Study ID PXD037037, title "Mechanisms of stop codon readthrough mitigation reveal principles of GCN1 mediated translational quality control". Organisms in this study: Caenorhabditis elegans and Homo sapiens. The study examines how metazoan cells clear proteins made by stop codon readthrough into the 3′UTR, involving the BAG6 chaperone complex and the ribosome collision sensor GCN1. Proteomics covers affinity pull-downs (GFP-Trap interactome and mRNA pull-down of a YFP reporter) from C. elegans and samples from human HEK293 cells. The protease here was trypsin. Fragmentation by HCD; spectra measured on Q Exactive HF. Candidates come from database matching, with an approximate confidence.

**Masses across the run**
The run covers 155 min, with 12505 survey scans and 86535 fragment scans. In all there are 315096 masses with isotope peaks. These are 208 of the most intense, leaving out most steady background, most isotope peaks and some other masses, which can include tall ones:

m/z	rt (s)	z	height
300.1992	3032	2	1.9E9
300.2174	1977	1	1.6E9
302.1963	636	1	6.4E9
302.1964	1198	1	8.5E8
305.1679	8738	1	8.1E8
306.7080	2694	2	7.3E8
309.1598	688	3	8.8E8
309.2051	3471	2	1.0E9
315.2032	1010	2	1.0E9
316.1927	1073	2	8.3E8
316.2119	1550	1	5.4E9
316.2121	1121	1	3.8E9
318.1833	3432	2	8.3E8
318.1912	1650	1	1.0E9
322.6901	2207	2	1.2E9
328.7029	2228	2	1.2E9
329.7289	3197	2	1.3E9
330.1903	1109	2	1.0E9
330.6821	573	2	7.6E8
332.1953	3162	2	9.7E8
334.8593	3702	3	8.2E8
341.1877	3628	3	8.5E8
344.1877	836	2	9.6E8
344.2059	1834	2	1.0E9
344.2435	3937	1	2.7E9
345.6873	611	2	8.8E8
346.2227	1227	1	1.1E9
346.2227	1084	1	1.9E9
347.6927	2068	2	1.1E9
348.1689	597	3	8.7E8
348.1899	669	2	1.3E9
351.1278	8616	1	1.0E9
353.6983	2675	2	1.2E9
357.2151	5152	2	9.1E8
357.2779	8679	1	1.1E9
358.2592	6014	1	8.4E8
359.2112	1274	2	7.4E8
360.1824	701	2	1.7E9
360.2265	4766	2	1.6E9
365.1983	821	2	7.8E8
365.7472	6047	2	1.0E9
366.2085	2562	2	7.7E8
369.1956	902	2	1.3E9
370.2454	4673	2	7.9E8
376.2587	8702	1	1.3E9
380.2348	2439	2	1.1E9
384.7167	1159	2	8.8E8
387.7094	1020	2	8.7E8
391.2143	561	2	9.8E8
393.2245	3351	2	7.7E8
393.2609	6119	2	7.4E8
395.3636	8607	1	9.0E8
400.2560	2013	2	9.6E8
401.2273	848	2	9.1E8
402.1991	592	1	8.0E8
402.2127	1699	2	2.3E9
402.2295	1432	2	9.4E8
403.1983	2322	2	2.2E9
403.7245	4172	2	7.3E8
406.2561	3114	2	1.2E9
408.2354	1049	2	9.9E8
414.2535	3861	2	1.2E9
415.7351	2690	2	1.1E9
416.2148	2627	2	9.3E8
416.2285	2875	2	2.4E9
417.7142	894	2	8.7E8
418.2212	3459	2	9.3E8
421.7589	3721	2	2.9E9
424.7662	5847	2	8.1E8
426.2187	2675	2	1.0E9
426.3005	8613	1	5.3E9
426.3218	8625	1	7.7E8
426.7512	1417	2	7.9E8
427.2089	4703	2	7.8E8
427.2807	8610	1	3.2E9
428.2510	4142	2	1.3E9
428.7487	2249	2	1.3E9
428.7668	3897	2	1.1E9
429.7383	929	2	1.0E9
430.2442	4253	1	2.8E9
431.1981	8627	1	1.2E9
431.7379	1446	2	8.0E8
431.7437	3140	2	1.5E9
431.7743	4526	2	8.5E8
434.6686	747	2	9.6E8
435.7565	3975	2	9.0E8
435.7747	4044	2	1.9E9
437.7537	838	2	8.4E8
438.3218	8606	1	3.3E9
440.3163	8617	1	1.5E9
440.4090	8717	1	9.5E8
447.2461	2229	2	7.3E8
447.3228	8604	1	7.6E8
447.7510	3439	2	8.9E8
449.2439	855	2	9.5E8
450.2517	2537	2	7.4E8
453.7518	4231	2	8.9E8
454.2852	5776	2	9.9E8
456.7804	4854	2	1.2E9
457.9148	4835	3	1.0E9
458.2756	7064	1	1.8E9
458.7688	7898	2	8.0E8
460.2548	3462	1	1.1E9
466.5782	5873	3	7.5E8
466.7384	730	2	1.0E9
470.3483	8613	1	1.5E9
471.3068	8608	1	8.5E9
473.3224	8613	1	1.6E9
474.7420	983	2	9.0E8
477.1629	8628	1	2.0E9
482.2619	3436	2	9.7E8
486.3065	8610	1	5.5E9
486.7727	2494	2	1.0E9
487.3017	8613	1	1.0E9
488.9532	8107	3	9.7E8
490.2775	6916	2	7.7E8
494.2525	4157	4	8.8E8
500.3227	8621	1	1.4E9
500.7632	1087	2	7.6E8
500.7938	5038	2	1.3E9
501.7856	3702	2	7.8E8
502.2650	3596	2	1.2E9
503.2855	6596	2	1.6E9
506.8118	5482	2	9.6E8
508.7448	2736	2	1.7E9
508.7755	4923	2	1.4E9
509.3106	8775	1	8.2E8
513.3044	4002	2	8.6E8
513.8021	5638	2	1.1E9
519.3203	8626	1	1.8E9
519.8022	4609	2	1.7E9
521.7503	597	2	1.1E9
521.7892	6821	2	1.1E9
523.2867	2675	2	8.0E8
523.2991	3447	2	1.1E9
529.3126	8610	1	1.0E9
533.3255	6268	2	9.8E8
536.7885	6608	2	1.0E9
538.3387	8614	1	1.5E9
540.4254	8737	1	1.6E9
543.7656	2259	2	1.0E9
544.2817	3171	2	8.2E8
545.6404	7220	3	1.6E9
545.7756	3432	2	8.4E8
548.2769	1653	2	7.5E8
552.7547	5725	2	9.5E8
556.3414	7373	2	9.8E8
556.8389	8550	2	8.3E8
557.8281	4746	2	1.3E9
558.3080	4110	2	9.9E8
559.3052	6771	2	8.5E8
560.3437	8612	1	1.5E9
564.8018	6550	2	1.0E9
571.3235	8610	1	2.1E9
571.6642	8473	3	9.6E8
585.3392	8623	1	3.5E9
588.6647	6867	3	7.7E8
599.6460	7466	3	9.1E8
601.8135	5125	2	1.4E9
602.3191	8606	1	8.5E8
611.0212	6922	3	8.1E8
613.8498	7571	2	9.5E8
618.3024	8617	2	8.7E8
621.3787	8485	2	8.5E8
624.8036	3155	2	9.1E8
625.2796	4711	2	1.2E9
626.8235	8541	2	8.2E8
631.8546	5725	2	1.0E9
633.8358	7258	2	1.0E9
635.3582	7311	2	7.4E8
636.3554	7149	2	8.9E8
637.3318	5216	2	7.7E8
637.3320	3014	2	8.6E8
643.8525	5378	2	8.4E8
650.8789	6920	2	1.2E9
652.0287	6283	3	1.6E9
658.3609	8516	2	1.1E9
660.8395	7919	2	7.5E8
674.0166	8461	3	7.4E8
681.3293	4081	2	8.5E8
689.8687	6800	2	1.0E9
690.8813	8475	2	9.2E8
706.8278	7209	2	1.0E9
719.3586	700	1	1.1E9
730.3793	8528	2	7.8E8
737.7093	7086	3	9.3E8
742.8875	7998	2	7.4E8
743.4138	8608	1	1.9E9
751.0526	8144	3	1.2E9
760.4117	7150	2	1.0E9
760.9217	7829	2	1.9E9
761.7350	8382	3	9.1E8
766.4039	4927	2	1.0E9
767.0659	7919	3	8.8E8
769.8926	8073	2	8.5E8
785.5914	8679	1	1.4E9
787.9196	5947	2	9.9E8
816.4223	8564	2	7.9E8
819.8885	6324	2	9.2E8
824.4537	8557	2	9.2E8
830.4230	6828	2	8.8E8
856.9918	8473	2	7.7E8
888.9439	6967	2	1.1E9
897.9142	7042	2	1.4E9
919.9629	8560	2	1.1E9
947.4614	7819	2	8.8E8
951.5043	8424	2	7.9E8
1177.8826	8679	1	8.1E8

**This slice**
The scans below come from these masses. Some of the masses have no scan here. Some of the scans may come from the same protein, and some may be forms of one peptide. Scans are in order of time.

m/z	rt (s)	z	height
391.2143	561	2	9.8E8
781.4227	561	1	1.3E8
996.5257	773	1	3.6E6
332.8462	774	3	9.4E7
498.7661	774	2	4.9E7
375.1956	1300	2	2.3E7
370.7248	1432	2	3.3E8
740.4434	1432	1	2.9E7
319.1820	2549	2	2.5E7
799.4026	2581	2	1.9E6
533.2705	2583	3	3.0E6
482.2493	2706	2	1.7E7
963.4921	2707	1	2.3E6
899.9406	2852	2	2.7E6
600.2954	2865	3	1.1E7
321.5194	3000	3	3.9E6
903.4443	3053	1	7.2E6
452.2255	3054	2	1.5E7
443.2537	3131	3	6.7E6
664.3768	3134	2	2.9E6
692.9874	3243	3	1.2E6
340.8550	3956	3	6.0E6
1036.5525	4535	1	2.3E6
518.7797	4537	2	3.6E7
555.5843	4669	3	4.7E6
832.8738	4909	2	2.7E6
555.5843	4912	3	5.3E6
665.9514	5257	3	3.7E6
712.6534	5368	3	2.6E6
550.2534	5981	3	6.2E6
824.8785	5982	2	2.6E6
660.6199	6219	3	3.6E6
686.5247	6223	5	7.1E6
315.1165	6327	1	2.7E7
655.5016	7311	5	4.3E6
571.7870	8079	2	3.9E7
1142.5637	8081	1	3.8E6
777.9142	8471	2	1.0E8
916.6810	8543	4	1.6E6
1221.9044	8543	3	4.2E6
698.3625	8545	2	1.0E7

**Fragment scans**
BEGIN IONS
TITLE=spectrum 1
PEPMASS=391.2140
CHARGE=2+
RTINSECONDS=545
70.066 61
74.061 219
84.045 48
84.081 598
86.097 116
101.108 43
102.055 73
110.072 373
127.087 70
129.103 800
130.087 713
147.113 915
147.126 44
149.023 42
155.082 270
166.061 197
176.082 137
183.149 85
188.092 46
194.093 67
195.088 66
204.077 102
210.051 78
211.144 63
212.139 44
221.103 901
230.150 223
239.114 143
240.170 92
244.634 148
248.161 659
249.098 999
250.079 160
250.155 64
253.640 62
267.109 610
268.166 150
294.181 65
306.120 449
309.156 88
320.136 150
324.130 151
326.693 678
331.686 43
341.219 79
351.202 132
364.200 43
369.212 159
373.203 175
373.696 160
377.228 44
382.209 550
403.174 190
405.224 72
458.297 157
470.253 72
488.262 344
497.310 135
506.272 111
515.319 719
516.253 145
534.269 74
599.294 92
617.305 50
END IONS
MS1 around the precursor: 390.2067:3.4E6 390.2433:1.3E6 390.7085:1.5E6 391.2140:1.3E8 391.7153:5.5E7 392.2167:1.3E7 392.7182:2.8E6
Peak identities: 70.07 is immonium P, 74.06 is immonium T, 84.05 is immonium E-H2O, 84.08 is immonium K-NH3, 86.10 is immonium L/I, 101.11 is immonium K, 102.06 is a1, 110.07 is immonium H, 127.09 is int GP-CO, 129.10 is y1-H2O, 130.09 is y1-NH3, 147.11 is y1, 155.08 is int GP, 183.15 is int PL-CO, 195.09 is int HG, 211.14 is int PL, 230.15 is y2-H2O, 239.11 is a2, 248.16 is y2, 249.10 is b2-H2O, 267.11 is b2, 268.17 is int GPL, 306.12 is b3-H2O, 309.16 is b6-H2O^2+, 324.13 is b3, 326.69 is y6^2+, 369.21 is int GPLT, 382.21 is precursor-H2O^2+, 403.17 is b4-H2O, 405.22 is int HGPL, 458.30 is y4, 497.31 is y5-H2O, 506.27 is a5, 515.32 is y5, 516.25 is b5-H2O, 534.27 is b5, 617.31 is b6-H2O
Peptide matches:
1. EHGPLTK [99%]
Source protein: Large ribosomal subunit protein uL16 (rpl-10L, Q09533)

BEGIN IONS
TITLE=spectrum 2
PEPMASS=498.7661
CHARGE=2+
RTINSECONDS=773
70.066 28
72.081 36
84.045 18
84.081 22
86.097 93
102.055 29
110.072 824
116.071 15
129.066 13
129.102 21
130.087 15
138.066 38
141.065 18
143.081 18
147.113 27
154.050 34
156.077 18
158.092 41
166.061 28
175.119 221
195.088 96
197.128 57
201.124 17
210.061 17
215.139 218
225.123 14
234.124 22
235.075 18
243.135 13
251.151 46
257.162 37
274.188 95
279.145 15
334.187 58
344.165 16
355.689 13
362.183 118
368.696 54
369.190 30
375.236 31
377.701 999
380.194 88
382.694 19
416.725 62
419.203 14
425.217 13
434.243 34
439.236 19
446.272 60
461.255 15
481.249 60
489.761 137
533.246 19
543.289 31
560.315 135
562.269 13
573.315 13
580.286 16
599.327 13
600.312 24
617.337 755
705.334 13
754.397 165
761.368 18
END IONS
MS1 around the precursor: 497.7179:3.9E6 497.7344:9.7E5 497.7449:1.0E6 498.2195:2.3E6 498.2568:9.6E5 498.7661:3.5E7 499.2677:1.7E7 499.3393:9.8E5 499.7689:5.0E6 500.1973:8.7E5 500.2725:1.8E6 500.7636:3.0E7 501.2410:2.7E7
Peak identities: 72.08 is immonium V, 84.05 is immonium E-H2O, 86.10 is immonium L/I, 102.06 is a1, 110.07 is immonium H, 158.09 is y1-NH3, 175.12 is y1, 195.09 is int HG, 201.12 is int TV, 215.14 is a2, 225.12 is b2-H2O, 243.14 is b2, 251.15 is int LH, 257.16 is y2-NH3, 274.19 is y2, 362.18 is b3-H2O, 368.70 is y7-H2O^2+, 369.19 is y7-NH3^2+, 375.24 is y3, 377.70 is y7^2+, 380.19 is b3, 419.20 is b4-H2O, 434.24 is y8^2+, 446.27 is y4, 489.76 is precursor-H2O^2+, 533.25 is b5-H2O, 543.29 is y5-NH3, 560.32 is y5, 599.33 is y6-H2O, 600.31 is y6-NH3, 617.34 is y6, 705.33 is b7-H2O, 754.40 is y7
Peptide matches:
1. ELHGNATVR [99%]
Source protein: V-type proton ATPase 116 kDa subunit a 2 (vha-5, G5EEK9)

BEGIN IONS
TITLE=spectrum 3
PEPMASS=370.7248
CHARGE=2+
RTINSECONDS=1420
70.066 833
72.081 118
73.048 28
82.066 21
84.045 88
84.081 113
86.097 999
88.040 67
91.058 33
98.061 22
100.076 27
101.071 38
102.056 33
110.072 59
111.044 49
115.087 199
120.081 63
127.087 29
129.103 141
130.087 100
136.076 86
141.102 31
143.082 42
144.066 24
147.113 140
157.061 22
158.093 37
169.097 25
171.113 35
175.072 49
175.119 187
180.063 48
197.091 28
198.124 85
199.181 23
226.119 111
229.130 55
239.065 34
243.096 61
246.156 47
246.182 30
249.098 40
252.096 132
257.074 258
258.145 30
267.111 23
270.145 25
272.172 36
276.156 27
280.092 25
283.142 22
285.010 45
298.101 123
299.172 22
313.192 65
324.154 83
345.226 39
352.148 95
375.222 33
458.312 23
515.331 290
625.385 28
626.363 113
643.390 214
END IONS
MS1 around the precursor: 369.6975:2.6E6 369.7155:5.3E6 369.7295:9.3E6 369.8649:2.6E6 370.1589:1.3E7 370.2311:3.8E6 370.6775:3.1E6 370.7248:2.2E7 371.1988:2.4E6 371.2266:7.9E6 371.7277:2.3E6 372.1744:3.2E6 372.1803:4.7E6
Peak identities: 70.07 is immonium P, 72.08 is immonium V, 84.05 is immonium Q-NH3, 86.10 is immonium L/I, 101.07 is immonium Q, 158.09 is y1-NH3, 171.11 is int GL, 175.12 is y1, 198.12 is a2, 226.12 is b2, 229.13 is y2-NH3, 246.16 is y2, 283.14 is b3, 299.17 is int QGL, 345.23 is y3, 458.31 is y4, 515.33 is y5, 626.36 is y6-NH3, 643.39 is y6
Peptide matches:
1. PQGLVAR [99%]
Source protein: Large ribosomal subunit protein uL16 (rpl-10L, Q09533)

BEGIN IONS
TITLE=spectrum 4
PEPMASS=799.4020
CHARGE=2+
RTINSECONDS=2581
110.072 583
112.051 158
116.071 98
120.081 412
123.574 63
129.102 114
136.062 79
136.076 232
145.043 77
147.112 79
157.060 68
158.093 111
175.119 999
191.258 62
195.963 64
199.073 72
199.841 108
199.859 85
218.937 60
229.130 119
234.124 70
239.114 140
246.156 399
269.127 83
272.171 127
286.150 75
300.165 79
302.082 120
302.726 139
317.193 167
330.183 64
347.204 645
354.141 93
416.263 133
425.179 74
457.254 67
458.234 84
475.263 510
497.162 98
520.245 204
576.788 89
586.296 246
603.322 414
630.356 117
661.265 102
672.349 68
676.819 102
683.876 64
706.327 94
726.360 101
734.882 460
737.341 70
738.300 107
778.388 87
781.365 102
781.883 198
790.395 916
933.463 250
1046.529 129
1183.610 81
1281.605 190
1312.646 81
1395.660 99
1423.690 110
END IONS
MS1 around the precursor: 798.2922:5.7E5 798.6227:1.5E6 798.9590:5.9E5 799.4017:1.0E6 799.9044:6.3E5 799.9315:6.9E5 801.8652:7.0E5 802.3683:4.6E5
Peak identities: 110.07 is immonium H, 158.09 is y1-NH3, 175.12 is y1, 229.13 is y2-NH3, 246.16 is y2, 269.13 is b2-NH3, 286.15 is b2, 300.17 is y3-NH3, 317.19 is y3, 458.23 is y9-H2O^2+, 520.25 is b9^2+, 576.79 is b10^2+, 630.36 is y6, 676.82 is b12^2+, 726.36 is y13-NH3^2+, 734.88 is y13^2+, 790.40 is precursor-H2O^2+, 933.46 is y9, 1183.61 is y11, 1281.61 is b11, 1312.65 is y12, 1423.69 is b13
Peptide matches:
1. EREHLSSEALEAAR [99%]
Source protein: Large ribosomal subunit protein uL16 (rpl-10L, Q09533)

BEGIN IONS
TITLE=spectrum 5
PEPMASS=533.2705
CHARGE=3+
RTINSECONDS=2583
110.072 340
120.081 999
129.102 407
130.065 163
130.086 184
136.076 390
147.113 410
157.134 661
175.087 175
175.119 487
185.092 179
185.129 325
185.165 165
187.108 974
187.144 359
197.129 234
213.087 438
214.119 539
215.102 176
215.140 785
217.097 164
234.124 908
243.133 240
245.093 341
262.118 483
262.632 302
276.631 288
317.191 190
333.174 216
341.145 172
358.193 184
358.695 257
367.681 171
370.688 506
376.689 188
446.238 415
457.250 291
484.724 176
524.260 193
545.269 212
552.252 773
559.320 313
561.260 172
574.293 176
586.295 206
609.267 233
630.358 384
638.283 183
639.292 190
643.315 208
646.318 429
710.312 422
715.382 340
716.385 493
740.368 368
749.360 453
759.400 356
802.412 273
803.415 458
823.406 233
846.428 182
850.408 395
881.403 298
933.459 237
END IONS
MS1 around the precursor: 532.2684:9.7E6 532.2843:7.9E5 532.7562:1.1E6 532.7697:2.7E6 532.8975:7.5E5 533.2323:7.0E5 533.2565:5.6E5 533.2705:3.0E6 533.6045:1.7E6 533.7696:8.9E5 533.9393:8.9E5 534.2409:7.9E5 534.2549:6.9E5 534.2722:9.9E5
The same neutral mass as scan 4, in a different charge state and at about the same time. Shared peaks include that scan's y1, y3, y6 and y9.
Peak identities: 110.07 is immonium H, 175.12 is y1, 276.63 is b4^2+, 317.19 is y3, 333.17 is b5^2+, 367.68 is b6-H2O^2+, 376.69 is b6^2+, 446.24 is y4, 484.72 is b8^2+, 524.26 is a4, 552.25 is b4, 559.32 is y5, 630.36 is y6, 759.40 is y7, 846.43 is y8, 933.46 is y9
Peptide matches:
1. EREHLSSEALEAAR [99%]
Source protein: Large ribosomal subunit protein uL16 (rpl-10L, Q09533)

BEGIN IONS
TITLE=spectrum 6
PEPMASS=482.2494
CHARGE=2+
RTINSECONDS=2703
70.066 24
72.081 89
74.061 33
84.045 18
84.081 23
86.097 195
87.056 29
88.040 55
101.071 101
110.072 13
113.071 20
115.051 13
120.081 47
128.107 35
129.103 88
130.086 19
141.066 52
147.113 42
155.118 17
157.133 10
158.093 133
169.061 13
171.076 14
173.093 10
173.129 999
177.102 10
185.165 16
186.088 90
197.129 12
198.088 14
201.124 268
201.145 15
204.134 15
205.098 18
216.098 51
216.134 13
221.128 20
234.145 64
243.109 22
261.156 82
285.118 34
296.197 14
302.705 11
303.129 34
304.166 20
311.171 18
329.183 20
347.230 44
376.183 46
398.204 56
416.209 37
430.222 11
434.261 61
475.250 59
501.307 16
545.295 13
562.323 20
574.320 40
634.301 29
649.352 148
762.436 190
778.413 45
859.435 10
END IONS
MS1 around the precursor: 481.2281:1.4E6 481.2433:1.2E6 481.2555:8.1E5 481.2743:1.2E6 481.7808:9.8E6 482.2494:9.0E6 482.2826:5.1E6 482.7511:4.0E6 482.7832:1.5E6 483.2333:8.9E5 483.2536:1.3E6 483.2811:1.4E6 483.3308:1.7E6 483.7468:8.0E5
Peak identities: 72.08 is immonium V, 84.08 is immonium K-NH3, 87.06 is a1, 88.04 is immonium D, 120.08 is immonium F, 129.10 is y1-H2O, 130.09 is y1-NH3, 147.11 is y1, 158.09 is a2, 169.06 is b2-NH3, 186.09 is b2, 204.13 is y2, 243.11 is b3, 261.16 is y3, 304.17 is int GFV, 376.18 is y4, 475.25 is y5, 574.32 is y6, 778.41 is y8
Peptide matches:
1. NAGFVVDGGK [99%]
Source protein: V-type proton ATPase 116 kDa subunit a 2 (vha-5, G5EEK9)

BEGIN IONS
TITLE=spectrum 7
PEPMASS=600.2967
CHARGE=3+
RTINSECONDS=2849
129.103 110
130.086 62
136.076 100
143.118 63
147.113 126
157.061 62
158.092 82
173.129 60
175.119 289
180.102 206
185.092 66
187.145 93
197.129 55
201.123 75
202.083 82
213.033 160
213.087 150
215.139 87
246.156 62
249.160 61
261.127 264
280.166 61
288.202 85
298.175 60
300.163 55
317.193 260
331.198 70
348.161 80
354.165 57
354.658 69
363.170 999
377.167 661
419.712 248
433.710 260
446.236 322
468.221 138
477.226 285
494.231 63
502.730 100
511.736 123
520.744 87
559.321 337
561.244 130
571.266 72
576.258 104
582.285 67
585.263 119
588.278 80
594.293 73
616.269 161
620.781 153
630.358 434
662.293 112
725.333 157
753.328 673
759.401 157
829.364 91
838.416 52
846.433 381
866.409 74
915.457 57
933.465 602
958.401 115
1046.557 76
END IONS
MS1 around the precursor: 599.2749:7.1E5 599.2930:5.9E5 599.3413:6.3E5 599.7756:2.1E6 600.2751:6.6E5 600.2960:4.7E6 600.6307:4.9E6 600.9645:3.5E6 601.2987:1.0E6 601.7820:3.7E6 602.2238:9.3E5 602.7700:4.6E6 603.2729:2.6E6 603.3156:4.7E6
Compared with scan 5, this peptide measures about 201.08 Da heavier. Recurring here: that scan's y1, y3, y4, y5, y6, y7, y8 and y9. Moved by the same mass, divided by the ion's charge: scan 5's b4 to 753.33 (b6 here), b4^2+ to 377.17 (b6^2+ here), b5^2+ to 433.71 (b7^2+ here), b6^2+ to 477.23 (b8^2+ here), b8^2+ to 585.26 (b10^2+ here).
Peak identities: 158.09 is y1-NH3, 173.13 is int LS-CO, 175.12 is y1, 201.12 is int LS, 202.08 is b2, 246.16 is y2, 280.17 is y5^2+, 300.16 is y3-NH3, 317.19 is y3, 377.17 is b6^2+, 433.71 is b7^2+, 446.24 is y4, 468.22 is b8-H2O^2+, 477.23 is b8^2+, 511.74 is b9-H2O^2+, 520.74 is b9^2+, 559.32 is y5, 576.26 is b10-H2O^2+, 585.26 is b10^2+, 588.28 is a5, 594.29 is precursor-H2O^3+, 616.27 is b5, 620.78 is b11^2+, 630.36 is y6, 725.33 is a6, 753.33 is b6, 759.40 is y7, 838.42 is a7, 846.43 is y8, 866.41 is b7, 915.46 is y9-H2O, 933.47 is y9, 1046.56 is y10
Peptide matches:
1. SNEREHLSSEALEAAR [99%]
Source protein: Large ribosomal subunit protein uL16 (rpl-10L, Q09533)

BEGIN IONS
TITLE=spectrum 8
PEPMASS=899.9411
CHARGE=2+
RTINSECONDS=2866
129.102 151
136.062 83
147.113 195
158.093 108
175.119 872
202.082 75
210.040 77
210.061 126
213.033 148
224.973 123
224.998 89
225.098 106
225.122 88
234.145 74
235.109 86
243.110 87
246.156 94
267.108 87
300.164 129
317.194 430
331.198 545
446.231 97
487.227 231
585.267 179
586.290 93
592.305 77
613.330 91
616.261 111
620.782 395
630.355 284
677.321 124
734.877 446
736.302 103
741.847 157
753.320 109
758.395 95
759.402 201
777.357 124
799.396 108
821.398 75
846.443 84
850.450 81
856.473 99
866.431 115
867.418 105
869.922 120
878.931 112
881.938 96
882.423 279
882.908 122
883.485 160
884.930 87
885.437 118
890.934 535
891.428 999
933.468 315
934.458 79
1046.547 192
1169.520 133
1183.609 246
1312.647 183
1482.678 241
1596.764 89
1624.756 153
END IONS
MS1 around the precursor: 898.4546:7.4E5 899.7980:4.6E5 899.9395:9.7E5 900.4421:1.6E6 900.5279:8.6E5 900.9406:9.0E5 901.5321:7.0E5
The same neutral mass as scan 7, at another charge and at about the same time. Shared peaks include that scan's y2, y3, y4, y6, y7, y8, y9 and y10.
Peak identities: 158.09 is y1-NH3, 175.12 is y1, 202.08 is b2, 246.16 is y2, 267.11 is int EH, 300.16 is y3-NH3, 317.19 is y3, 446.23 is y4, 487.23 is b4, 585.27 is b10^2+, 592.31 is y11^2+, 613.33 is y6-NH3, 616.26 is b5, 620.78 is b11^2+, 630.36 is y6, 677.32 is b12^2+, 734.88 is y13^2+, 736.30 is b6-NH3, 741.85 is b13^2+, 753.32 is b6, 759.40 is y7, 777.36 is b14^2+, 799.40 is y14^2+, 846.44 is y8, 890.93 is precursor-H2O^2+, 891.43 is precursor-NH3^2+, 933.47 is y9, 1046.55 is y10, 1169.52 is b10, 1183.61 is y11, 1312.65 is y12, 1482.68 is b13, 1596.76 is a15, 1624.76 is b15
Peptide matches:
1. SNEREHLSSEALEAAR [99%]
Source protein: Large ribosomal subunit protein uL16 (rpl-10L, Q09533)

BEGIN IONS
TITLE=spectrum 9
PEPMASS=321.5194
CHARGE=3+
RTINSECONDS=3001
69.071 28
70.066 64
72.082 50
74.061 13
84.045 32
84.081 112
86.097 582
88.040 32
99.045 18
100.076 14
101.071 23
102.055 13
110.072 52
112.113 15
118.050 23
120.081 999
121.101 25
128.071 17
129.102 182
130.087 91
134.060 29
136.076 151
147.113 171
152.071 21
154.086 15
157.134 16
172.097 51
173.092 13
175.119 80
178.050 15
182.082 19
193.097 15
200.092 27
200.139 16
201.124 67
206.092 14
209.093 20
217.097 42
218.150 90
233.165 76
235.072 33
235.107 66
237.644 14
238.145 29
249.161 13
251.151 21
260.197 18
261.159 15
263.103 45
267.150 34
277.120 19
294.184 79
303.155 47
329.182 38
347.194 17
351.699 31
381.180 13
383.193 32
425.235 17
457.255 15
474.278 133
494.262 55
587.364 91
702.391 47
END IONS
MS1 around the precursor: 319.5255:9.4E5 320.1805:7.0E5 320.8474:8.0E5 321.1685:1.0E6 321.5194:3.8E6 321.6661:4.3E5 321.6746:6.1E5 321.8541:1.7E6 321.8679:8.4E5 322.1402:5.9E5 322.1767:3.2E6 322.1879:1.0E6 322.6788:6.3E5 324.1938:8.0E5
Peak identities: 84.08 is immonium K-NH3, 86.10 is immonium L/I, 88.04 is immonium D, 120.08 is immonium F, 175.12 is y1, 233.17 is a2, 235.11 is int FD-CO, 237.64 is y4^2+, 261.16 is b2, 263.10 is int FD, 294.18 is y5^2+, 351.70 is y6^2+, 425.24 is y7^2+, 457.26 is y4-NH3, 474.28 is y4, 587.36 is y5, 702.39 is y6
Peptide matches:
1. IFDLGNKR [99%]
Source protein: Large ribosomal subunit protein uL16 (rpl-10L, Q09533)

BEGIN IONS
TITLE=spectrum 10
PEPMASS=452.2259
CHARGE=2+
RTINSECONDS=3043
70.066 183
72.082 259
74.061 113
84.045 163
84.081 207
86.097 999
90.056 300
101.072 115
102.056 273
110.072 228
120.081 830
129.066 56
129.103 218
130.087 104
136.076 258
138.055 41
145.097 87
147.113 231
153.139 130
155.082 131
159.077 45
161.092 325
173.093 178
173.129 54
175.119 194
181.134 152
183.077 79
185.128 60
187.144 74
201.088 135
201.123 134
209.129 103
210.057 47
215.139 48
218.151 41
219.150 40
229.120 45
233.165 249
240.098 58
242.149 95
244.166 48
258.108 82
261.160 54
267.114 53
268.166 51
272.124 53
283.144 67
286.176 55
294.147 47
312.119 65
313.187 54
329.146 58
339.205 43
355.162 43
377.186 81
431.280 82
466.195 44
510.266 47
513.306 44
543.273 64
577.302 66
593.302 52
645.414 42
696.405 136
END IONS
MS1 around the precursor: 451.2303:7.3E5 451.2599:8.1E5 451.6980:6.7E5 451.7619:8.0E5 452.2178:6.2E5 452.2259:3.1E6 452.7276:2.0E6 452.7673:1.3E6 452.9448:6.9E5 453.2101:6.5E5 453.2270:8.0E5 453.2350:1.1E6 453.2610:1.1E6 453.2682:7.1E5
Peak identities: 74.06 is a1, 84.05 is immonium E-H2O, 86.10 is immonium L/I, 90.06 is y1, 101.07 is immonium Q, 102.06 is immonium E, 145.10 is a2, 155.08 is b2-H2O, 161.09 is y2, 173.09 is b2, 268.17 is b3-H2O, 272.12 is y3-H2O, 286.18 is b3, 313.19 is int ALQ, 329.15 is int QEA, 543.27 is b5
Peptide matches:
1. TALQEAEAA [95%]
Source protein: V-type proton ATPase 116 kDa subunit a 2 (vha-5, G5EEK9)

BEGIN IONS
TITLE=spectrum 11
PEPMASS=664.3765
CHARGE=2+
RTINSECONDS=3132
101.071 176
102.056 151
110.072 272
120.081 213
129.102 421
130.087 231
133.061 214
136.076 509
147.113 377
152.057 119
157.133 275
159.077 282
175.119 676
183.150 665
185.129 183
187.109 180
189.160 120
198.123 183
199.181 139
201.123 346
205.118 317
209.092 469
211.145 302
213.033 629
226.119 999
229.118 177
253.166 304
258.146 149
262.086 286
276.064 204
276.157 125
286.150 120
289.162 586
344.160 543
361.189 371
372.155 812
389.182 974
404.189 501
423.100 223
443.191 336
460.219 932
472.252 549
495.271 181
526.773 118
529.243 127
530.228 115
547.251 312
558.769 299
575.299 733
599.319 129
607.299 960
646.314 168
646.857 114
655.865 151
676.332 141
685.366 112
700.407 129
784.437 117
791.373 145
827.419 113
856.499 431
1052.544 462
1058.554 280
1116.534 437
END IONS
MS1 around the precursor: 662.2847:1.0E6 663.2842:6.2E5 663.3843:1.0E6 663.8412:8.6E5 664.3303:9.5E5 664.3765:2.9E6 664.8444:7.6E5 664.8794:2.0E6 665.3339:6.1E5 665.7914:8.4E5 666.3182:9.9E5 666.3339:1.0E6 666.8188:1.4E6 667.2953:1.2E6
Peak identities: 101.07 is immonium Q, 175.12 is y1, 253.17 is b2-NH3, 286.15 is y2-NH3, 472.25 is b4, 599.32 is y11-NH3^2+, 655.87 is precursor-NH3^2+, 685.37 is b7, 700.41 is y6, 784.44 is b8, 856.50 is y8, 1058.55 is y10
Peptide matches:
1. LRSDGVGVQLQR [90%]
Source protein: Large ribosomal subunit protein uL16 (rpl-10L, Q09533)

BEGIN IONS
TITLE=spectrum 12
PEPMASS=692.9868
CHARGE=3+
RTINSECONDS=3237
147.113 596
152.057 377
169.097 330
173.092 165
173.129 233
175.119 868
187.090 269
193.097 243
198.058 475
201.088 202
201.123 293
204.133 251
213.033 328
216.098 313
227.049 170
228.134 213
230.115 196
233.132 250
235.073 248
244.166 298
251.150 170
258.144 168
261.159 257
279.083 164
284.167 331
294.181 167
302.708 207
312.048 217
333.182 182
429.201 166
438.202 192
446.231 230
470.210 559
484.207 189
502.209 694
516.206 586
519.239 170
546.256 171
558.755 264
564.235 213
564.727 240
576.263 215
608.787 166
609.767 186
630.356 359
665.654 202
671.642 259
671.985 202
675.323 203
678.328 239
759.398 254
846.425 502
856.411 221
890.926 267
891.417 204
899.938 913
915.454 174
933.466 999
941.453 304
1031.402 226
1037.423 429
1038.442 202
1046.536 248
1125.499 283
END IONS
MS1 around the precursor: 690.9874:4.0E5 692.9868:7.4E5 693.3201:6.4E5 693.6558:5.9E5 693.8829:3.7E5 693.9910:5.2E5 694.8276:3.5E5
Against scan 7, this peptide measures about 278.07 Da heavier. The peaks in common include scan 7's y1, y4, y6, y7, y8, y9 and y10. Shifted by that mass, divided by the ion's charge: scan 7's b6 to 1031.40 (b8 here), b6^2+ to 516.21 (b8^2+ here).
Peak identities: 175.12 is y1, 279.08 is b2, 446.23 is y4, 516.21 is b8^2+, 564.24 is b9-NH3^2+, 630.36 is y6, 759.40 is y7, 846.43 is y8, 856.41 is y15^2+, 890.93 is y16-H2O^2+, 891.42 is y16-NH3^2+, 899.94 is y16^2+, 915.45 is y9-H2O, 933.47 is y9, 1031.40 is b8, 1046.54 is y10
Peptide matches:
1. M[Oxidation]MSNEREHLSSEALEAAR [55%]
2. MM[Oxidation]SNEREHLSSEALEAAR [45%]
Source protein: Large ribosomal subunit protein uL16 (rpl-10L, Q09533)

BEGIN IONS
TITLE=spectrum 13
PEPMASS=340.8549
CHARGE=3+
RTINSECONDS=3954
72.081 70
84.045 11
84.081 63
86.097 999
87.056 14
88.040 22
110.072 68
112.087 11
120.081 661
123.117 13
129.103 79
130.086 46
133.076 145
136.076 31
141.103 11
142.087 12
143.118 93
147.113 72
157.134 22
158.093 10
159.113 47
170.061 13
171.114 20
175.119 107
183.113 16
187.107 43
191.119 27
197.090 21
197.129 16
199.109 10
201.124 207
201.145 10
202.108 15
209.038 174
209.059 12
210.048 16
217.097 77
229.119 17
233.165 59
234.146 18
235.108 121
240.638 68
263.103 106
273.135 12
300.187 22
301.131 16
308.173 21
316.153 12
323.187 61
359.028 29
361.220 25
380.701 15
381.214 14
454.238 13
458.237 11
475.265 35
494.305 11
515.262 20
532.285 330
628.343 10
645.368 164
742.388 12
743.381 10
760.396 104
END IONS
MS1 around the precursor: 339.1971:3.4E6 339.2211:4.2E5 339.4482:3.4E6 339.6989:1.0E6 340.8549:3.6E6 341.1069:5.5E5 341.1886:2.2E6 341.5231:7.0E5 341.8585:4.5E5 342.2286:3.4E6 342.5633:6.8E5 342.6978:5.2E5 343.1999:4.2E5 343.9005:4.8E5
Relative to scan 9, this peptide measures about 58.01 Da heavier. The peaks in common include scan 9's y1. Moved by the same mass, divided by the ion's charge: scan 9's y4 to 532.29, y5 to 645.37, y5^2+ to 323.19, y6 to 760.40, y6^2+ to 380.70.
Peak identities: 86.10 is immonium L/I, 87.06 is immonium N, 88.04 is immonium D, 112.09 is immonium R-NH3, 120.08 is immonium F, 143.12 is int LG-CO, 158.09 is y1-NH3, 171.11 is int LG, 175.12 is y1, 201.12 is int DL-CO, 229.12 is int DL, 233.17 is a2, 235.11 is int FD-CO, 263.10 is int FD, 323.19 is y5^2+, 361.22 is y2, 380.70 is y6^2+, 454.24 is y7^2+, 458.24 is y3-NH3, 475.27 is y3, 515.26 is y4-NH3, 532.29 is y4, 628.34 is y5-NH3, 645.37 is y5, 742.39 is y6-H2O, 760.40 is y6
Peptide matches:
1. IFDLGNK[Carboxymethyl]R [75%]
Source protein: Large ribosomal subunit protein uL16 (rpl-10L, Q09533), if the peptide is right

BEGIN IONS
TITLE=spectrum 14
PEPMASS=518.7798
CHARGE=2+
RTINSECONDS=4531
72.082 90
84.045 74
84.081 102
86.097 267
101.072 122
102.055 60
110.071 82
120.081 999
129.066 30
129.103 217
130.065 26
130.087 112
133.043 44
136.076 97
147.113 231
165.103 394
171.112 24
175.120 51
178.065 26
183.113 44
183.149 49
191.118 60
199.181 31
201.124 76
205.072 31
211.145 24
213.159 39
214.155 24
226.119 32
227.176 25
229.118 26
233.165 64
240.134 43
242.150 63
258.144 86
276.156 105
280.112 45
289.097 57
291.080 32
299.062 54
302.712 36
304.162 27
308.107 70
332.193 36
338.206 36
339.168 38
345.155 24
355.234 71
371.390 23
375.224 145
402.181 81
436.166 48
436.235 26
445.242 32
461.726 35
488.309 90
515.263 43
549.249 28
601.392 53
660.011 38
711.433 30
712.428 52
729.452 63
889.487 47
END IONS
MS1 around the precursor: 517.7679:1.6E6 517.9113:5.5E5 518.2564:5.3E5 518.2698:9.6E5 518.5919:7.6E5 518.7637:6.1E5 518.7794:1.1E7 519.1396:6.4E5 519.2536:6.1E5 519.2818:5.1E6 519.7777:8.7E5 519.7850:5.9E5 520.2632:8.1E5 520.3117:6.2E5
Peak identities: 72.08 is immonium V, 84.05 is immonium E-H2O, 84.08 is immonium K-NH3, 86.10 is immonium L/I, 101.07 is immonium Q, 102.06 is immonium E, 120.08 is immonium F, 129.10 is y1-H2O, 130.09 is y1-NH3, 133.04 is immonium C(cam), 147.11 is y1, 199.18 is int LI-CO, 201.12 is int VE-CO, 213.16 is int IV, 214.16 is int QL-CO, 227.18 is int LI, 229.12 is int VE, 242.15 is int QL, 258.14 is y2-H2O, 276.16 is y2, 280.11 is a2, 289.10 is int C[Carbamidomethyl]Q, 308.11 is b2, 355.23 is int QLI, 375.22 is y3, 402.18 is int C[Carbamidomethyl]QL, 436.17 is b3, 436.24 is y7-H2O^2+, 445.24 is y7^2+, 488.31 is y4, 515.26 is int C[Carbamidomethyl]QLI, 549.25 is b4, 601.39 is y5, 712.43 is y6-NH3, 729.45 is y6, 889.49 is y7
Peptide matches:
1. FC[Carbamidomethyl]QLIVEK [99%]
Source protein: V-type proton ATPase 116 kDa subunit a 2 (vha-5, G5EEK9)

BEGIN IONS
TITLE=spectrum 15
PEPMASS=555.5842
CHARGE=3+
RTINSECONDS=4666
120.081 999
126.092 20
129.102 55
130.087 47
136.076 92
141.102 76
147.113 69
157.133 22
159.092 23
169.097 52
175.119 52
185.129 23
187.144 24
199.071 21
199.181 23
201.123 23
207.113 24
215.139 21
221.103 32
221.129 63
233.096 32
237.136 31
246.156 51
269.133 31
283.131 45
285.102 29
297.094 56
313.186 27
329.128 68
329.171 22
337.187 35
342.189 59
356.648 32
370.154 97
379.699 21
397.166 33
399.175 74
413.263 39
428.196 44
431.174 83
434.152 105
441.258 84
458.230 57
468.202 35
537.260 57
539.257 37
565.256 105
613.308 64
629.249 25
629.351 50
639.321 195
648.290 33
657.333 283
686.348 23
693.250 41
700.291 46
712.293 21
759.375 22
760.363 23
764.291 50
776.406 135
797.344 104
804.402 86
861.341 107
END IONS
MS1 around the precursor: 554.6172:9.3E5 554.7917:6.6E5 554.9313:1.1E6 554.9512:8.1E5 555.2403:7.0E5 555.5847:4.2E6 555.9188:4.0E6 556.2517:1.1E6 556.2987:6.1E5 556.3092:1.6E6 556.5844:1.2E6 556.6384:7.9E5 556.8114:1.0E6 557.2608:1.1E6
Peak identities: 120.08 is immonium F, 141.10 is int PA-CO, 169.10 is int PA, 221.13 is b4^2+, 233.10 is y2-CH4SO, 237.14 is int VH, 285.10 is int HM[Oxidation], 297.09 is y2, 329.13 is int PAC[Carbamidomethyl], 329.17 is b6^2+, 342.19 is b3, 370.15 is y3-CH4SO, 397.17 is int C[Carbamidomethyl]VH, 399.18 is y7-CH4SO^2+, 413.26 is a4, 428.20 is int PAC[Carbamidomethyl]V, 431.17 is y7^2+, 434.15 is y3, 441.26 is b4, 468.20 is int AC[Carbamidomethyl]VH, 539.26 is b5-NH3, 565.26 is int PAC[Carbamidomethyl]VH, 639.32 is b6-H2O, 657.33 is b6, 693.25 is y5, 700.29 is y6-CH4SO, 712.29 is int PAC[Carbamidomethyl]VHM[Oxidation], 764.29 is y6, 776.41 is a7, 797.34 is y7-CH4SO, 804.40 is b7, 861.34 is y7
Peptide matches:
1. RANVDTFPAC[Carbamidomethyl]VHM[Oxidation]M [70%]
2. RANVDTFPAC[Carbamidomethyl]VHMM[Oxidation] [30%]
Source protein: Large ribosomal subunit protein uL16 (rpl-10L, Q09533)

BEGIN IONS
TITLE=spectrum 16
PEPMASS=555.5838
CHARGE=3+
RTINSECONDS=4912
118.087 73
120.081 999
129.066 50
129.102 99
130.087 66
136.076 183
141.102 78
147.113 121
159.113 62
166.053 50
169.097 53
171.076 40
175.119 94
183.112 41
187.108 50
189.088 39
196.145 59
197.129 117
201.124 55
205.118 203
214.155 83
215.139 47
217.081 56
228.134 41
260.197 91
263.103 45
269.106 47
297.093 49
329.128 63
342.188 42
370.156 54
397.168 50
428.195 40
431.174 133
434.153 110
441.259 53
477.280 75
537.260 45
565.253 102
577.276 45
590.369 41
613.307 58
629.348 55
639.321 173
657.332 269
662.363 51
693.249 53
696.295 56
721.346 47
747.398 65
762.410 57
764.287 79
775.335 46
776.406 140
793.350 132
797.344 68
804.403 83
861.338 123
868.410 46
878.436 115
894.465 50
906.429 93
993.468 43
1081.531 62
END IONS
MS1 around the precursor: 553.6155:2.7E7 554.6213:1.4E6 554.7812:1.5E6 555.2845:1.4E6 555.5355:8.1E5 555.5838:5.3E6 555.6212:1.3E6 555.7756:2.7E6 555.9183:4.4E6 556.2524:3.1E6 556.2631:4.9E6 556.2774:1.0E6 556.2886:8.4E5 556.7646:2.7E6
Peak identities: 120.08 is immonium F, 166.05 is y1, 297.09 is y2, 329.13 is int PAC[Carbamidomethyl], 342.19 is b3, 370.16 is y3-CH4SO, 397.17 is int C[Carbamidomethyl]VH, 428.20 is int PAC[Carbamidomethyl]V, 431.17 is y7^2+, 434.15 is y3, 441.26 is b4, 565.25 is int PAC[Carbamidomethyl]VH, 639.32 is b6-H2O, 657.33 is b6, 693.25 is y5, 696.30 is int PAC[Carbamidomethyl]VHM, 764.29 is y6, 776.41 is a7, 797.34 is y7-CH4SO, 804.40 is b7, 861.34 is y7
Peptide matches:
1. RANVDTFPAC[Carbamidomethyl]VHMM[Oxidation] [80%]
2. RANVDTFPAC[Carbamidomethyl]VHM[Oxidation]M [15%]
Source protein: Large ribosomal subunit protein uL16 (rpl-10L, Q09533)

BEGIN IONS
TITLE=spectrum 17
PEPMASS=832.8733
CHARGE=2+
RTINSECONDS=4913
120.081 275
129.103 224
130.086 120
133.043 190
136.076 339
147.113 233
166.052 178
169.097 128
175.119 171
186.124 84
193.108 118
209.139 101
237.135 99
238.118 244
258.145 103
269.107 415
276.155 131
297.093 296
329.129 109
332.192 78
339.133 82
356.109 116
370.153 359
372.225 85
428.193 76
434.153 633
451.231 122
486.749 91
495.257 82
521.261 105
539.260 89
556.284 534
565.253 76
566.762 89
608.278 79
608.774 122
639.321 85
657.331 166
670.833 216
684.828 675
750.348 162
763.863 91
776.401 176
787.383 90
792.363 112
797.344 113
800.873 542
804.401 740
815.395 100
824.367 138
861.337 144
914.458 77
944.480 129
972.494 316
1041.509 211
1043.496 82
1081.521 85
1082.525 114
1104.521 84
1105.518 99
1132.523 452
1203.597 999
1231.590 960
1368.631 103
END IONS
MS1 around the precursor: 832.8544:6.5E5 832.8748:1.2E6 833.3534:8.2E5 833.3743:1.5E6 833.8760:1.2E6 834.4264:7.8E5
Peak identities: 120.08 is immonium F, 133.04 is immonium C(cam), 166.05 is y1, 169.10 is int PA, 209.14 is int VH-CO, 237.14 is int VH, 269.11 is int HM, 297.09 is y2, 329.13 is int PAC[Carbamidomethyl], 370.15 is y3-CH4SO, 434.15 is y3, 451.23 is b8^2+, 486.75 is b9^2+, 539.26 is b5-NH3, 556.28 is b5, 565.25 is int PAC[Carbamidomethyl]VH, 566.76 is b10^2+, 639.32 is b6-H2O, 657.33 is b6, 684.83 is b12^2+, 750.35 is b13^2+, 776.40 is a7, 797.34 is y7-CH4SO, 800.87 is precursor-CH4SO^2+, 804.40 is b7, 861.34 is y7, 972.49 is b9, 1104.52 is a10, 1105.52 is a10 isotope, 1132.52 is b10, 1203.60 is a11, 1231.59 is b11
Peptide matches:
1. RANVDTFPAC[Carbamidomethyl]VHMM[Oxidation] [90%]
2. RANVDTFPAC[Carbamidomethyl]VHM[Oxidation]M [5%]
Source protein: Large ribosomal subunit protein uL16 (rpl-10L, Q09533)

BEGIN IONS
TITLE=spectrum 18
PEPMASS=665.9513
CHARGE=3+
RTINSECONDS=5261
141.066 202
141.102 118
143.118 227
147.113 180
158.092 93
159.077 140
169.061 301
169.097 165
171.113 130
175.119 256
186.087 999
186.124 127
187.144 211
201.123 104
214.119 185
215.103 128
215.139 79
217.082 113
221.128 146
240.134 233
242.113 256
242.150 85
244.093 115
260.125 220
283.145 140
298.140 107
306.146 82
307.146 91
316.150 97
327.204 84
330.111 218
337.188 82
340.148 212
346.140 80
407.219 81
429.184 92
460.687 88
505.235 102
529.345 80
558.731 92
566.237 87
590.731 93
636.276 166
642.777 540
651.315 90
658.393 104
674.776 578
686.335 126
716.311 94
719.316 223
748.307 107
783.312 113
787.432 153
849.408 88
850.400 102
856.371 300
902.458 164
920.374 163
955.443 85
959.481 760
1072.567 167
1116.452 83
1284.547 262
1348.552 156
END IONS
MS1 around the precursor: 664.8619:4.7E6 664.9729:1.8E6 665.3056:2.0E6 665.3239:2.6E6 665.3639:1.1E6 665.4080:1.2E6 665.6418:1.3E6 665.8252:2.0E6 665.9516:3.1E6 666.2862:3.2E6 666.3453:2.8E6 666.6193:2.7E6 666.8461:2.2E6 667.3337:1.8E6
Peak identities: -
Peptide matches: none found

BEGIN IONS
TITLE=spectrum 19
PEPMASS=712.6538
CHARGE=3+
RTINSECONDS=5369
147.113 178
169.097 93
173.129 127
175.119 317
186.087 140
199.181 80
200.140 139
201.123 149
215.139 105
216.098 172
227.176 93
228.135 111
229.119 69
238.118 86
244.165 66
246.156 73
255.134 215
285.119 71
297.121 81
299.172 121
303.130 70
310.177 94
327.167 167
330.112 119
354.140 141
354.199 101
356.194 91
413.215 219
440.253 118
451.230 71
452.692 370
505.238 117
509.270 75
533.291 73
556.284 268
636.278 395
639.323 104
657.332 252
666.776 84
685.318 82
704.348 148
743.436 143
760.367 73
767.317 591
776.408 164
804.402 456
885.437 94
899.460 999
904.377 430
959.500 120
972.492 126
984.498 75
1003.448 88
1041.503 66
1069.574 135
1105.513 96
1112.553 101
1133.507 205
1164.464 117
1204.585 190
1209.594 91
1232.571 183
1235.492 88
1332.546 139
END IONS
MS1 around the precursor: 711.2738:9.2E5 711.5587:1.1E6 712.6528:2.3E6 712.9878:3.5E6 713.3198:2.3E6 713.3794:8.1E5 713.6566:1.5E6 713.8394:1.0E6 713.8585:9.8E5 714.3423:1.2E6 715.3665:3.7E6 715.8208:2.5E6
Peak identities: -
Peptide matches: none found

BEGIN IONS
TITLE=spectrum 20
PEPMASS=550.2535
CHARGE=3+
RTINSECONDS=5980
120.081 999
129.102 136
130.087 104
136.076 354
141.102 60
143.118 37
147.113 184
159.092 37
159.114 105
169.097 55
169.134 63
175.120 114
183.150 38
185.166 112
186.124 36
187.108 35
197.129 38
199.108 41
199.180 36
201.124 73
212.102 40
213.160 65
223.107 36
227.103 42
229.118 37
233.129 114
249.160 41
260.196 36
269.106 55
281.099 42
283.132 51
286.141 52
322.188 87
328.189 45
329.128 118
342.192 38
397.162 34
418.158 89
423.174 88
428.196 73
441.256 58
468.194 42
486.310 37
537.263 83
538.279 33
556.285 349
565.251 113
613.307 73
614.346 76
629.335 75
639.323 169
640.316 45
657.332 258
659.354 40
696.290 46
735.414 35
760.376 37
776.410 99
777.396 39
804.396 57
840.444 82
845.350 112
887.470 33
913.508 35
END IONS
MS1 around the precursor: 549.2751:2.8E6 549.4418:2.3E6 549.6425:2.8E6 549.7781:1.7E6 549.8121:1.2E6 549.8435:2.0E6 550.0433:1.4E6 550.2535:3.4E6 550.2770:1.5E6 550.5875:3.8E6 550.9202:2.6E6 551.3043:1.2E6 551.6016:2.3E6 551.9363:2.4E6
Against scan 17, the neutral mass is about 15.99 Da lighter. Shared peaks include scan 17's b5, b6 and b7. Moved by the same mass: scan 17's y2 to 281.10, y3 to 418.16, y7 to 845.35.
Peak identities: 120.08 is immonium F, 281.10 is y2, 329.13 is int PAC[Carbamidomethyl], 342.19 is b3, 397.16 is int C[Carbamidomethyl]VH, 418.16 is y3, 423.17 is y7^2+, 428.20 is int PAC[Carbamidomethyl]V, 441.26 is b4, 538.28 is b5-H2O, 556.29 is b5, 565.25 is int PAC[Carbamidomethyl]VH, 629.34 is a6, 639.32 is b6-H2O, 657.33 is b6, 776.41 is a7, 804.40 is b7, 845.35 is y7
Peptide matches:
1. RANVDTFPAC[Carbamidomethyl]VHMM [99%]
Source protein: Large ribosomal subunit protein uL16 (rpl-10L, Q09533)

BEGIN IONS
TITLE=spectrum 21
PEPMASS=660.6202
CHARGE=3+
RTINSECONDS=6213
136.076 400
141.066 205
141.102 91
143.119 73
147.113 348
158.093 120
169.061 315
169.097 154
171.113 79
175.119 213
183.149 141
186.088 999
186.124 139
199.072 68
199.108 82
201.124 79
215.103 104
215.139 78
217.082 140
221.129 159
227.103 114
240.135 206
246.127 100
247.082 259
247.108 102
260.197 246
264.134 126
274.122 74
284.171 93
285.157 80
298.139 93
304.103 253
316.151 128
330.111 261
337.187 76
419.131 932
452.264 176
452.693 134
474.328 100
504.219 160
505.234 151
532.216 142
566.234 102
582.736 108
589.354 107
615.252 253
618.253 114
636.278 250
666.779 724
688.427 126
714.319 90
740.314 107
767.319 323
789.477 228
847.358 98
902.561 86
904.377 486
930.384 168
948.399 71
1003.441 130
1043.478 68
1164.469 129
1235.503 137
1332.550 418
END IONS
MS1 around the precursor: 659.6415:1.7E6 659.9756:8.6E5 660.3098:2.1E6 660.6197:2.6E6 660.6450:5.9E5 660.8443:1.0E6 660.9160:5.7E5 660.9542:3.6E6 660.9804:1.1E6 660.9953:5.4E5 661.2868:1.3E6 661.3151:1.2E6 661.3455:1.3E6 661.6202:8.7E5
Peak identities: -
Peptide matches: unknown

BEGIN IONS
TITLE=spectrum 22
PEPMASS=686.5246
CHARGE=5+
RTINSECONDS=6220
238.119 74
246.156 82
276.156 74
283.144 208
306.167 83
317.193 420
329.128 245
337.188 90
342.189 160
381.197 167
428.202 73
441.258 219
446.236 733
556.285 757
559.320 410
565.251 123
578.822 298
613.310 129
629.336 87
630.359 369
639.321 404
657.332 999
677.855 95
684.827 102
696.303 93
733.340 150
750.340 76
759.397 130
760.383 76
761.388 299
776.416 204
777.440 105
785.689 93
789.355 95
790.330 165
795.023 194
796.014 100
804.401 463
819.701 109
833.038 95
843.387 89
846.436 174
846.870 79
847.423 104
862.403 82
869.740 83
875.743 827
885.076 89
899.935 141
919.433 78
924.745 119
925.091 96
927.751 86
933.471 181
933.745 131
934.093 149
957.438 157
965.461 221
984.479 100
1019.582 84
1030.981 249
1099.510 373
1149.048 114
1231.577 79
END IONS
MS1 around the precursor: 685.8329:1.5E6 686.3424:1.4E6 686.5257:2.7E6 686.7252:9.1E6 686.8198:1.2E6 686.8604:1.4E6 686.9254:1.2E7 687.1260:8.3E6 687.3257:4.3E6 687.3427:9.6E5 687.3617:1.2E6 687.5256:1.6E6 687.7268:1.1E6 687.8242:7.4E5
Compared with scan 7, this peptide measures about 1629.72 Da heavier. Shared peaks include scan 7's y2, y3, y4, y5, y6, y7, y8 and y9.
Peak identities: 246.16 is y2, 317.19 is y3, 329.13 is int PAC[Carbamidomethyl], 342.19 is b3, 441.26 is b4, 446.24 is y4, 556.29 is b5, 559.32 is y5, 629.34 is a6, 630.36 is y6, 639.32 is b6-H2O, 657.33 is b6, 684.83 is b12^2+, 733.34 is y19^3+, 750.34 is b13^2+, 759.40 is y7, 795.02 is b20^3+, 804.40 is b7, 819.70 is y21^3+, 843.39 is y22^3+, 846.44 is y8, 847.42 is y15-H2O^2+, 875.74 is y23^3+, 899.94 is y16^2+, 933.47 is y9, 933.75 is b24^3+, 957.44 is b25^3+, 965.46 is y17^2+, 1030.98 is y18^2+, 1099.51 is y19^2+, 1149.05 is y20^2+, 1231.58 is b11
Peptide matches:
1. RANVDTFPAC[Carbamidomethyl]VHMMSNEREHLSSEALEAAR [99%]
Source protein: Large ribosomal subunit protein uL16 (rpl-10L, Q09533)

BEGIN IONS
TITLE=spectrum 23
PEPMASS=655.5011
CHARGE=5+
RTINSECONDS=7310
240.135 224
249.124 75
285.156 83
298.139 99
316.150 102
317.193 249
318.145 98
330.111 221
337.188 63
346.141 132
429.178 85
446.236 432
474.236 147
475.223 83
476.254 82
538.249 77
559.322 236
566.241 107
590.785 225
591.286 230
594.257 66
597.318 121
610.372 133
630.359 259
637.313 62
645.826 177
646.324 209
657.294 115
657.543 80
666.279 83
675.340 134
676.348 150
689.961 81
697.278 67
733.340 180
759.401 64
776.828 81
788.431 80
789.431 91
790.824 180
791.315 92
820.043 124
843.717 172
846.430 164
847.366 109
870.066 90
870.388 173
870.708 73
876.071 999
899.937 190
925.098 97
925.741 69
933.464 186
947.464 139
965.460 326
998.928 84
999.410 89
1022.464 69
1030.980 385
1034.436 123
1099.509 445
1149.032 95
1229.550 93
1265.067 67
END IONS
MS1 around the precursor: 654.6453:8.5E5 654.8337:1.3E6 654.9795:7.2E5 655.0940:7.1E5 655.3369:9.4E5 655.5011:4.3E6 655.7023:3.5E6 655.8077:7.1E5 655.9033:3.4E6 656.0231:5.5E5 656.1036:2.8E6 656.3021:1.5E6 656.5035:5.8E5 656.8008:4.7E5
Peak identities: -
Peptide matches: not identified

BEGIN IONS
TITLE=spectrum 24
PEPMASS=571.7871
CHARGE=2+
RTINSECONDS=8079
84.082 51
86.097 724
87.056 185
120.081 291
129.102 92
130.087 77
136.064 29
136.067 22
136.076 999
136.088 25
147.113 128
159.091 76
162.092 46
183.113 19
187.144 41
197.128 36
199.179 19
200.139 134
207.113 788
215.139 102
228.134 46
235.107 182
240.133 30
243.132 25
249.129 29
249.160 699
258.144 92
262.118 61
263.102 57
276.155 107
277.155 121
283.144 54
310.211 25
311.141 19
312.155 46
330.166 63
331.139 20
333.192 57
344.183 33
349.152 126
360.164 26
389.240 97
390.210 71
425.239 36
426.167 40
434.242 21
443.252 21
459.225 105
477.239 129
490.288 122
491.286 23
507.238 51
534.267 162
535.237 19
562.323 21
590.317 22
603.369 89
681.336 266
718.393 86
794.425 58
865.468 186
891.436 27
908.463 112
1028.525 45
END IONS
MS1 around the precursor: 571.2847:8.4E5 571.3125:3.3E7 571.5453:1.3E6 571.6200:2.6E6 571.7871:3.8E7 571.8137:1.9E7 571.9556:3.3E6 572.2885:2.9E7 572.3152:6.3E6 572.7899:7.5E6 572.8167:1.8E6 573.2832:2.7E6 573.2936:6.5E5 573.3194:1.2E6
Peak identities: 84.08 is immonium K-NH3, 86.10 is immonium L/I, 87.06 is immonium N, 120.08 is immonium F, 129.10 is y1-H2O, 130.09 is y1-NH3, 147.11 is y1, 159.09 is immonium W, 200.14 is int NI-CO, 207.11 is a2, 228.13 is int NI, 235.11 is b2, 262.12 is int FN, 331.14 is b3-H2O, 333.19 is y2, 349.15 is b3, 390.21 is y3, 477.24 is y4, 534.27 is y5, 681.34 is y6, 794.43 is y7, 891.44 is y8-NH3, 908.46 is y8
Peptide matches:
1. SFNIFGSGWK [99%]
Source protein: V-type proton ATPase 116 kDa subunit a 2 (vha-5, G5EEK9)
Probably mixed in: LYFDITLEK (2+), giving 276.16 is y2, 277.16 is b2, 389.24 is y3, 490.29 is y4, 603.37 is y5, 718.39 is y6, 865.47 is y7, 1028.53 is y8

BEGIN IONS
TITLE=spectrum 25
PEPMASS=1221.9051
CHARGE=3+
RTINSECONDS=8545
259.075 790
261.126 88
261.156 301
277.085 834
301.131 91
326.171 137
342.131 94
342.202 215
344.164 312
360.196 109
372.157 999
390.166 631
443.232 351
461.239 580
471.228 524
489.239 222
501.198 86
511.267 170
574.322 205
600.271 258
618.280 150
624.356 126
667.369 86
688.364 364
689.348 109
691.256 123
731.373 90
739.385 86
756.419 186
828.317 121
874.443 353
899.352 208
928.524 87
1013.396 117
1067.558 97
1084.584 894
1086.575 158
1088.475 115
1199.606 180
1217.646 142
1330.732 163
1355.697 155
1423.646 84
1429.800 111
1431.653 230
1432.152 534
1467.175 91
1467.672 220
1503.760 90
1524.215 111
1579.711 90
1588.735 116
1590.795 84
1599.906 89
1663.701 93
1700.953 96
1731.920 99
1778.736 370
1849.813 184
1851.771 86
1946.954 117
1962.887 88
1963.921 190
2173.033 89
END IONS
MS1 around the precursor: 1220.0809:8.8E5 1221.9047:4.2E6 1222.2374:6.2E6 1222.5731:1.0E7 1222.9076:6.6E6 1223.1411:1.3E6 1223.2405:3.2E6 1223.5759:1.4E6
Peak identities: 259.08 is b2-H2O, 261.13 is int M[Oxidation]L, 261.16 is y2, 277.09 is b2, 301.13 is int WN, 326.17 is b3-CH4SO, 342.13 is int PED, 342.20 is int LVE, 360.20 is int M[Oxidation]LV, 372.16 is b3-H2O, 390.17 is b3, 461.24 is y4, 471.23 is b4-H2O, 489.24 is b4, 511.27 is int PIWN, 574.32 is y5, 600.27 is b5-H2O, 618.28 is b5, 624.36 is int PIWNI, 667.37 is b6-CH4SO, 688.36 is y6, 691.26 is int PEDAYD, 731.37 is b6, 874.44 is y7, 1067.56 is y9-NH3, 1084.58 is y9, 1199.61 is y10, 1355.70 is y12, 1431.65 is y26^2+, 1432.15 is y26^2+ isotope, 1467.18 is y27^2+, 1467.67 is y27^2+ isotope, 1579.71 is y29-NH3^2+
Peptide matches:
1. EM[Oxidation]LVELAPEDAYDHAGGPYSFGVDPIWNIAENK [90%]
Source protein: V-type proton ATPase 116 kDa subunit a 2 (vha-5, G5EEK9)

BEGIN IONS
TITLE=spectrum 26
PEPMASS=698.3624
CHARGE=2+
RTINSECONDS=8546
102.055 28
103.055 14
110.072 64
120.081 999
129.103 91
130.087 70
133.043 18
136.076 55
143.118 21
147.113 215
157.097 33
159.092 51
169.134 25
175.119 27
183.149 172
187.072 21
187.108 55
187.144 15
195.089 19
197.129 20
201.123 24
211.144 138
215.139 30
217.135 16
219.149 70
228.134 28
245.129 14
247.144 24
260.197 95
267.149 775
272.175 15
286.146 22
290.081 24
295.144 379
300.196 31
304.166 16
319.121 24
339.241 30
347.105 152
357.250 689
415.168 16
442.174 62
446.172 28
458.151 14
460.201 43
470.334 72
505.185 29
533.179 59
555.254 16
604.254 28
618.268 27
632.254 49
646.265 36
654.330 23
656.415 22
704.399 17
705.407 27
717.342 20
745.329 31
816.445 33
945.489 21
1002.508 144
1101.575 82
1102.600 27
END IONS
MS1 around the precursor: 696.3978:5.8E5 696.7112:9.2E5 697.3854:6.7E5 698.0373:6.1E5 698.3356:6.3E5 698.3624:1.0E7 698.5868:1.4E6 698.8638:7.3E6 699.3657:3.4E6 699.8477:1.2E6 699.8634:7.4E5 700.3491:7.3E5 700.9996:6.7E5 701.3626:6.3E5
Peak identities: 102.06 is immonium E, 120.08 is immonium F, 129.10 is y1-H2O, 130.09 is y1-NH3, 133.04 is immonium C(cam), 147.11 is y1, 157.10 is int VG, 159.09 is immonium W, 183.15 is int IP-CO, 187.07 is int GE, 211.14 is int IP, 219.15 is int FV-CO, 247.14 is int FV, 260.20 is y2, 267.15 is a2, 290.08 is int EC[Carbamidomethyl], 295.14 is b2, 304.17 is int FVG, 339.24 is y3-H2O, 347.11 is int GEC[Carbamidomethyl], 357.25 is y3, 446.17 is int VGEC[Carbamidomethyl], 460.20 is int C[Carbamidomethyl]WI, 470.33 is y4, 533.18 is int GEC[Carbamidomethyl]W, 656.42 is y5, 816.45 is y6, 945.49 is y7, 1002.51 is y8, 1101.58 is y9
Peptide matches:
1. FFVGEC[Carbamidomethyl]WIPLK [99%]
Source protein: V-type proton ATPase 116 kDa subunit a 2 (vha-5, G5EEK9)

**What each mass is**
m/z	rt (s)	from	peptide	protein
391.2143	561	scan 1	EHGPLTK	rpl-10L
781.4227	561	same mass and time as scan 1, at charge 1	EHGPLTK	rpl-10L
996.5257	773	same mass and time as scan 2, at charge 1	ELHGNATVR	vha-5
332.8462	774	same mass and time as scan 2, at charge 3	ELHGNATVR	vha-5
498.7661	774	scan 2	ELHGNATVR	vha-5
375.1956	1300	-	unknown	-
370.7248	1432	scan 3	PQGLVAR	rpl-10L
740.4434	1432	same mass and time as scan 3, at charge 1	PQGLVAR	rpl-10L
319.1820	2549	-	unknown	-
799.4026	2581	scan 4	EREHLSSEALEAAR	rpl-10L
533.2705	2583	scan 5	EREHLSSEALEAAR	rpl-10L
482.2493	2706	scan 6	NAGFVVDGGK	vha-5
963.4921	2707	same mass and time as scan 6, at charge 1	NAGFVVDGGK	vha-5
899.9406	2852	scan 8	SNEREHLSSEALEAAR	rpl-10L
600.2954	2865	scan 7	SNEREHLSSEALEAAR	rpl-10L
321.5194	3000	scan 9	IFDLGNKR	rpl-10L
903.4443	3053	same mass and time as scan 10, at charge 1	TALQEAEAA	vha-5
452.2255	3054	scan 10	TALQEAEAA	vha-5
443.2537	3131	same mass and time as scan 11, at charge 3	LRSDGVGVQLQR	rpl-10L
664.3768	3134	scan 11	LRSDGVGVQLQR	rpl-10L
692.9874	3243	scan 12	M[Oxidation]MSNEREHLSSEALEAAR (site uncertain)	rpl-10L
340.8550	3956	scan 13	IFDLGNK[Carboxymethyl]R (uncertain)	rpl-10L, if the peptide is right
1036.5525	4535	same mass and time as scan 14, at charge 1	FC[Carbamidomethyl]QLIVEK	vha-5
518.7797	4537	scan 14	FC[Carbamidomethyl]QLIVEK	vha-5
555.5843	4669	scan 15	RANVDTFPAC[Carbamidomethyl]VHM[Oxidation]M (site uncertain)	rpl-10L
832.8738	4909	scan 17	RANVDTFPAC[Carbamidomethyl]VHMM[Oxidation] (site uncertain)	rpl-10L
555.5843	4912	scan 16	RANVDTFPAC[Carbamidomethyl]VHMM[Oxidation] (site uncertain)	rpl-10L
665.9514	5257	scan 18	unknown	-
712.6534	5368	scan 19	unknown	-
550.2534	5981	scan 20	RANVDTFPAC[Carbamidomethyl]VHMM	rpl-10L
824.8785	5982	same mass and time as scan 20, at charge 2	RANVDTFPAC[Carbamidomethyl]VHMM	rpl-10L
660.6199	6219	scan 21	unknown	-
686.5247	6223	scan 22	RANVDTFPAC[Carbamidomethyl]VHMMSNEREHLSSEALEAAR	rpl-10L
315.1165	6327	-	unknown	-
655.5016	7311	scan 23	unknown	-
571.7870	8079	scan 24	SFNIFGSGWK	vha-5
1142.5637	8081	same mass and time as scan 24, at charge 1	SFNIFGSGWK	vha-5
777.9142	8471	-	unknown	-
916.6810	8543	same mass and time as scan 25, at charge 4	EM[Oxidation]LVELAPEDAYDHAGGPYSFGVDPIWNIAENK	vha-5
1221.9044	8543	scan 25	EM[Oxidation]LVELAPEDAYDHAGGPYSFGVDPIWNIAENK	vha-5
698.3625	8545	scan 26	FFVGEC[Carbamidomethyl]WIPLK	vha-5

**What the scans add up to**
- Scans 1, 3, 4, 5, 7, 8, 9, 11, 12, 15, 16, 17, 20 and 22: 9 peptides of Large ribosomal subunit protein uL16 (rpl-10L, Q09533). These scans cover residues 33-69, 122-128 and 190-208 of its 214 residues. Scan 13 may belong here too.
- Scans 2, 6, 10, 14, 24, 25 and 26: 7 peptides of V-type proton ATPase 116 kDa subunit a 2 (vha-5, G5EEK9). These scans cover residues 12-19, 321-331, 474-483, 503-535, 639-648, 704-712 and 865-873 of its 873 residues.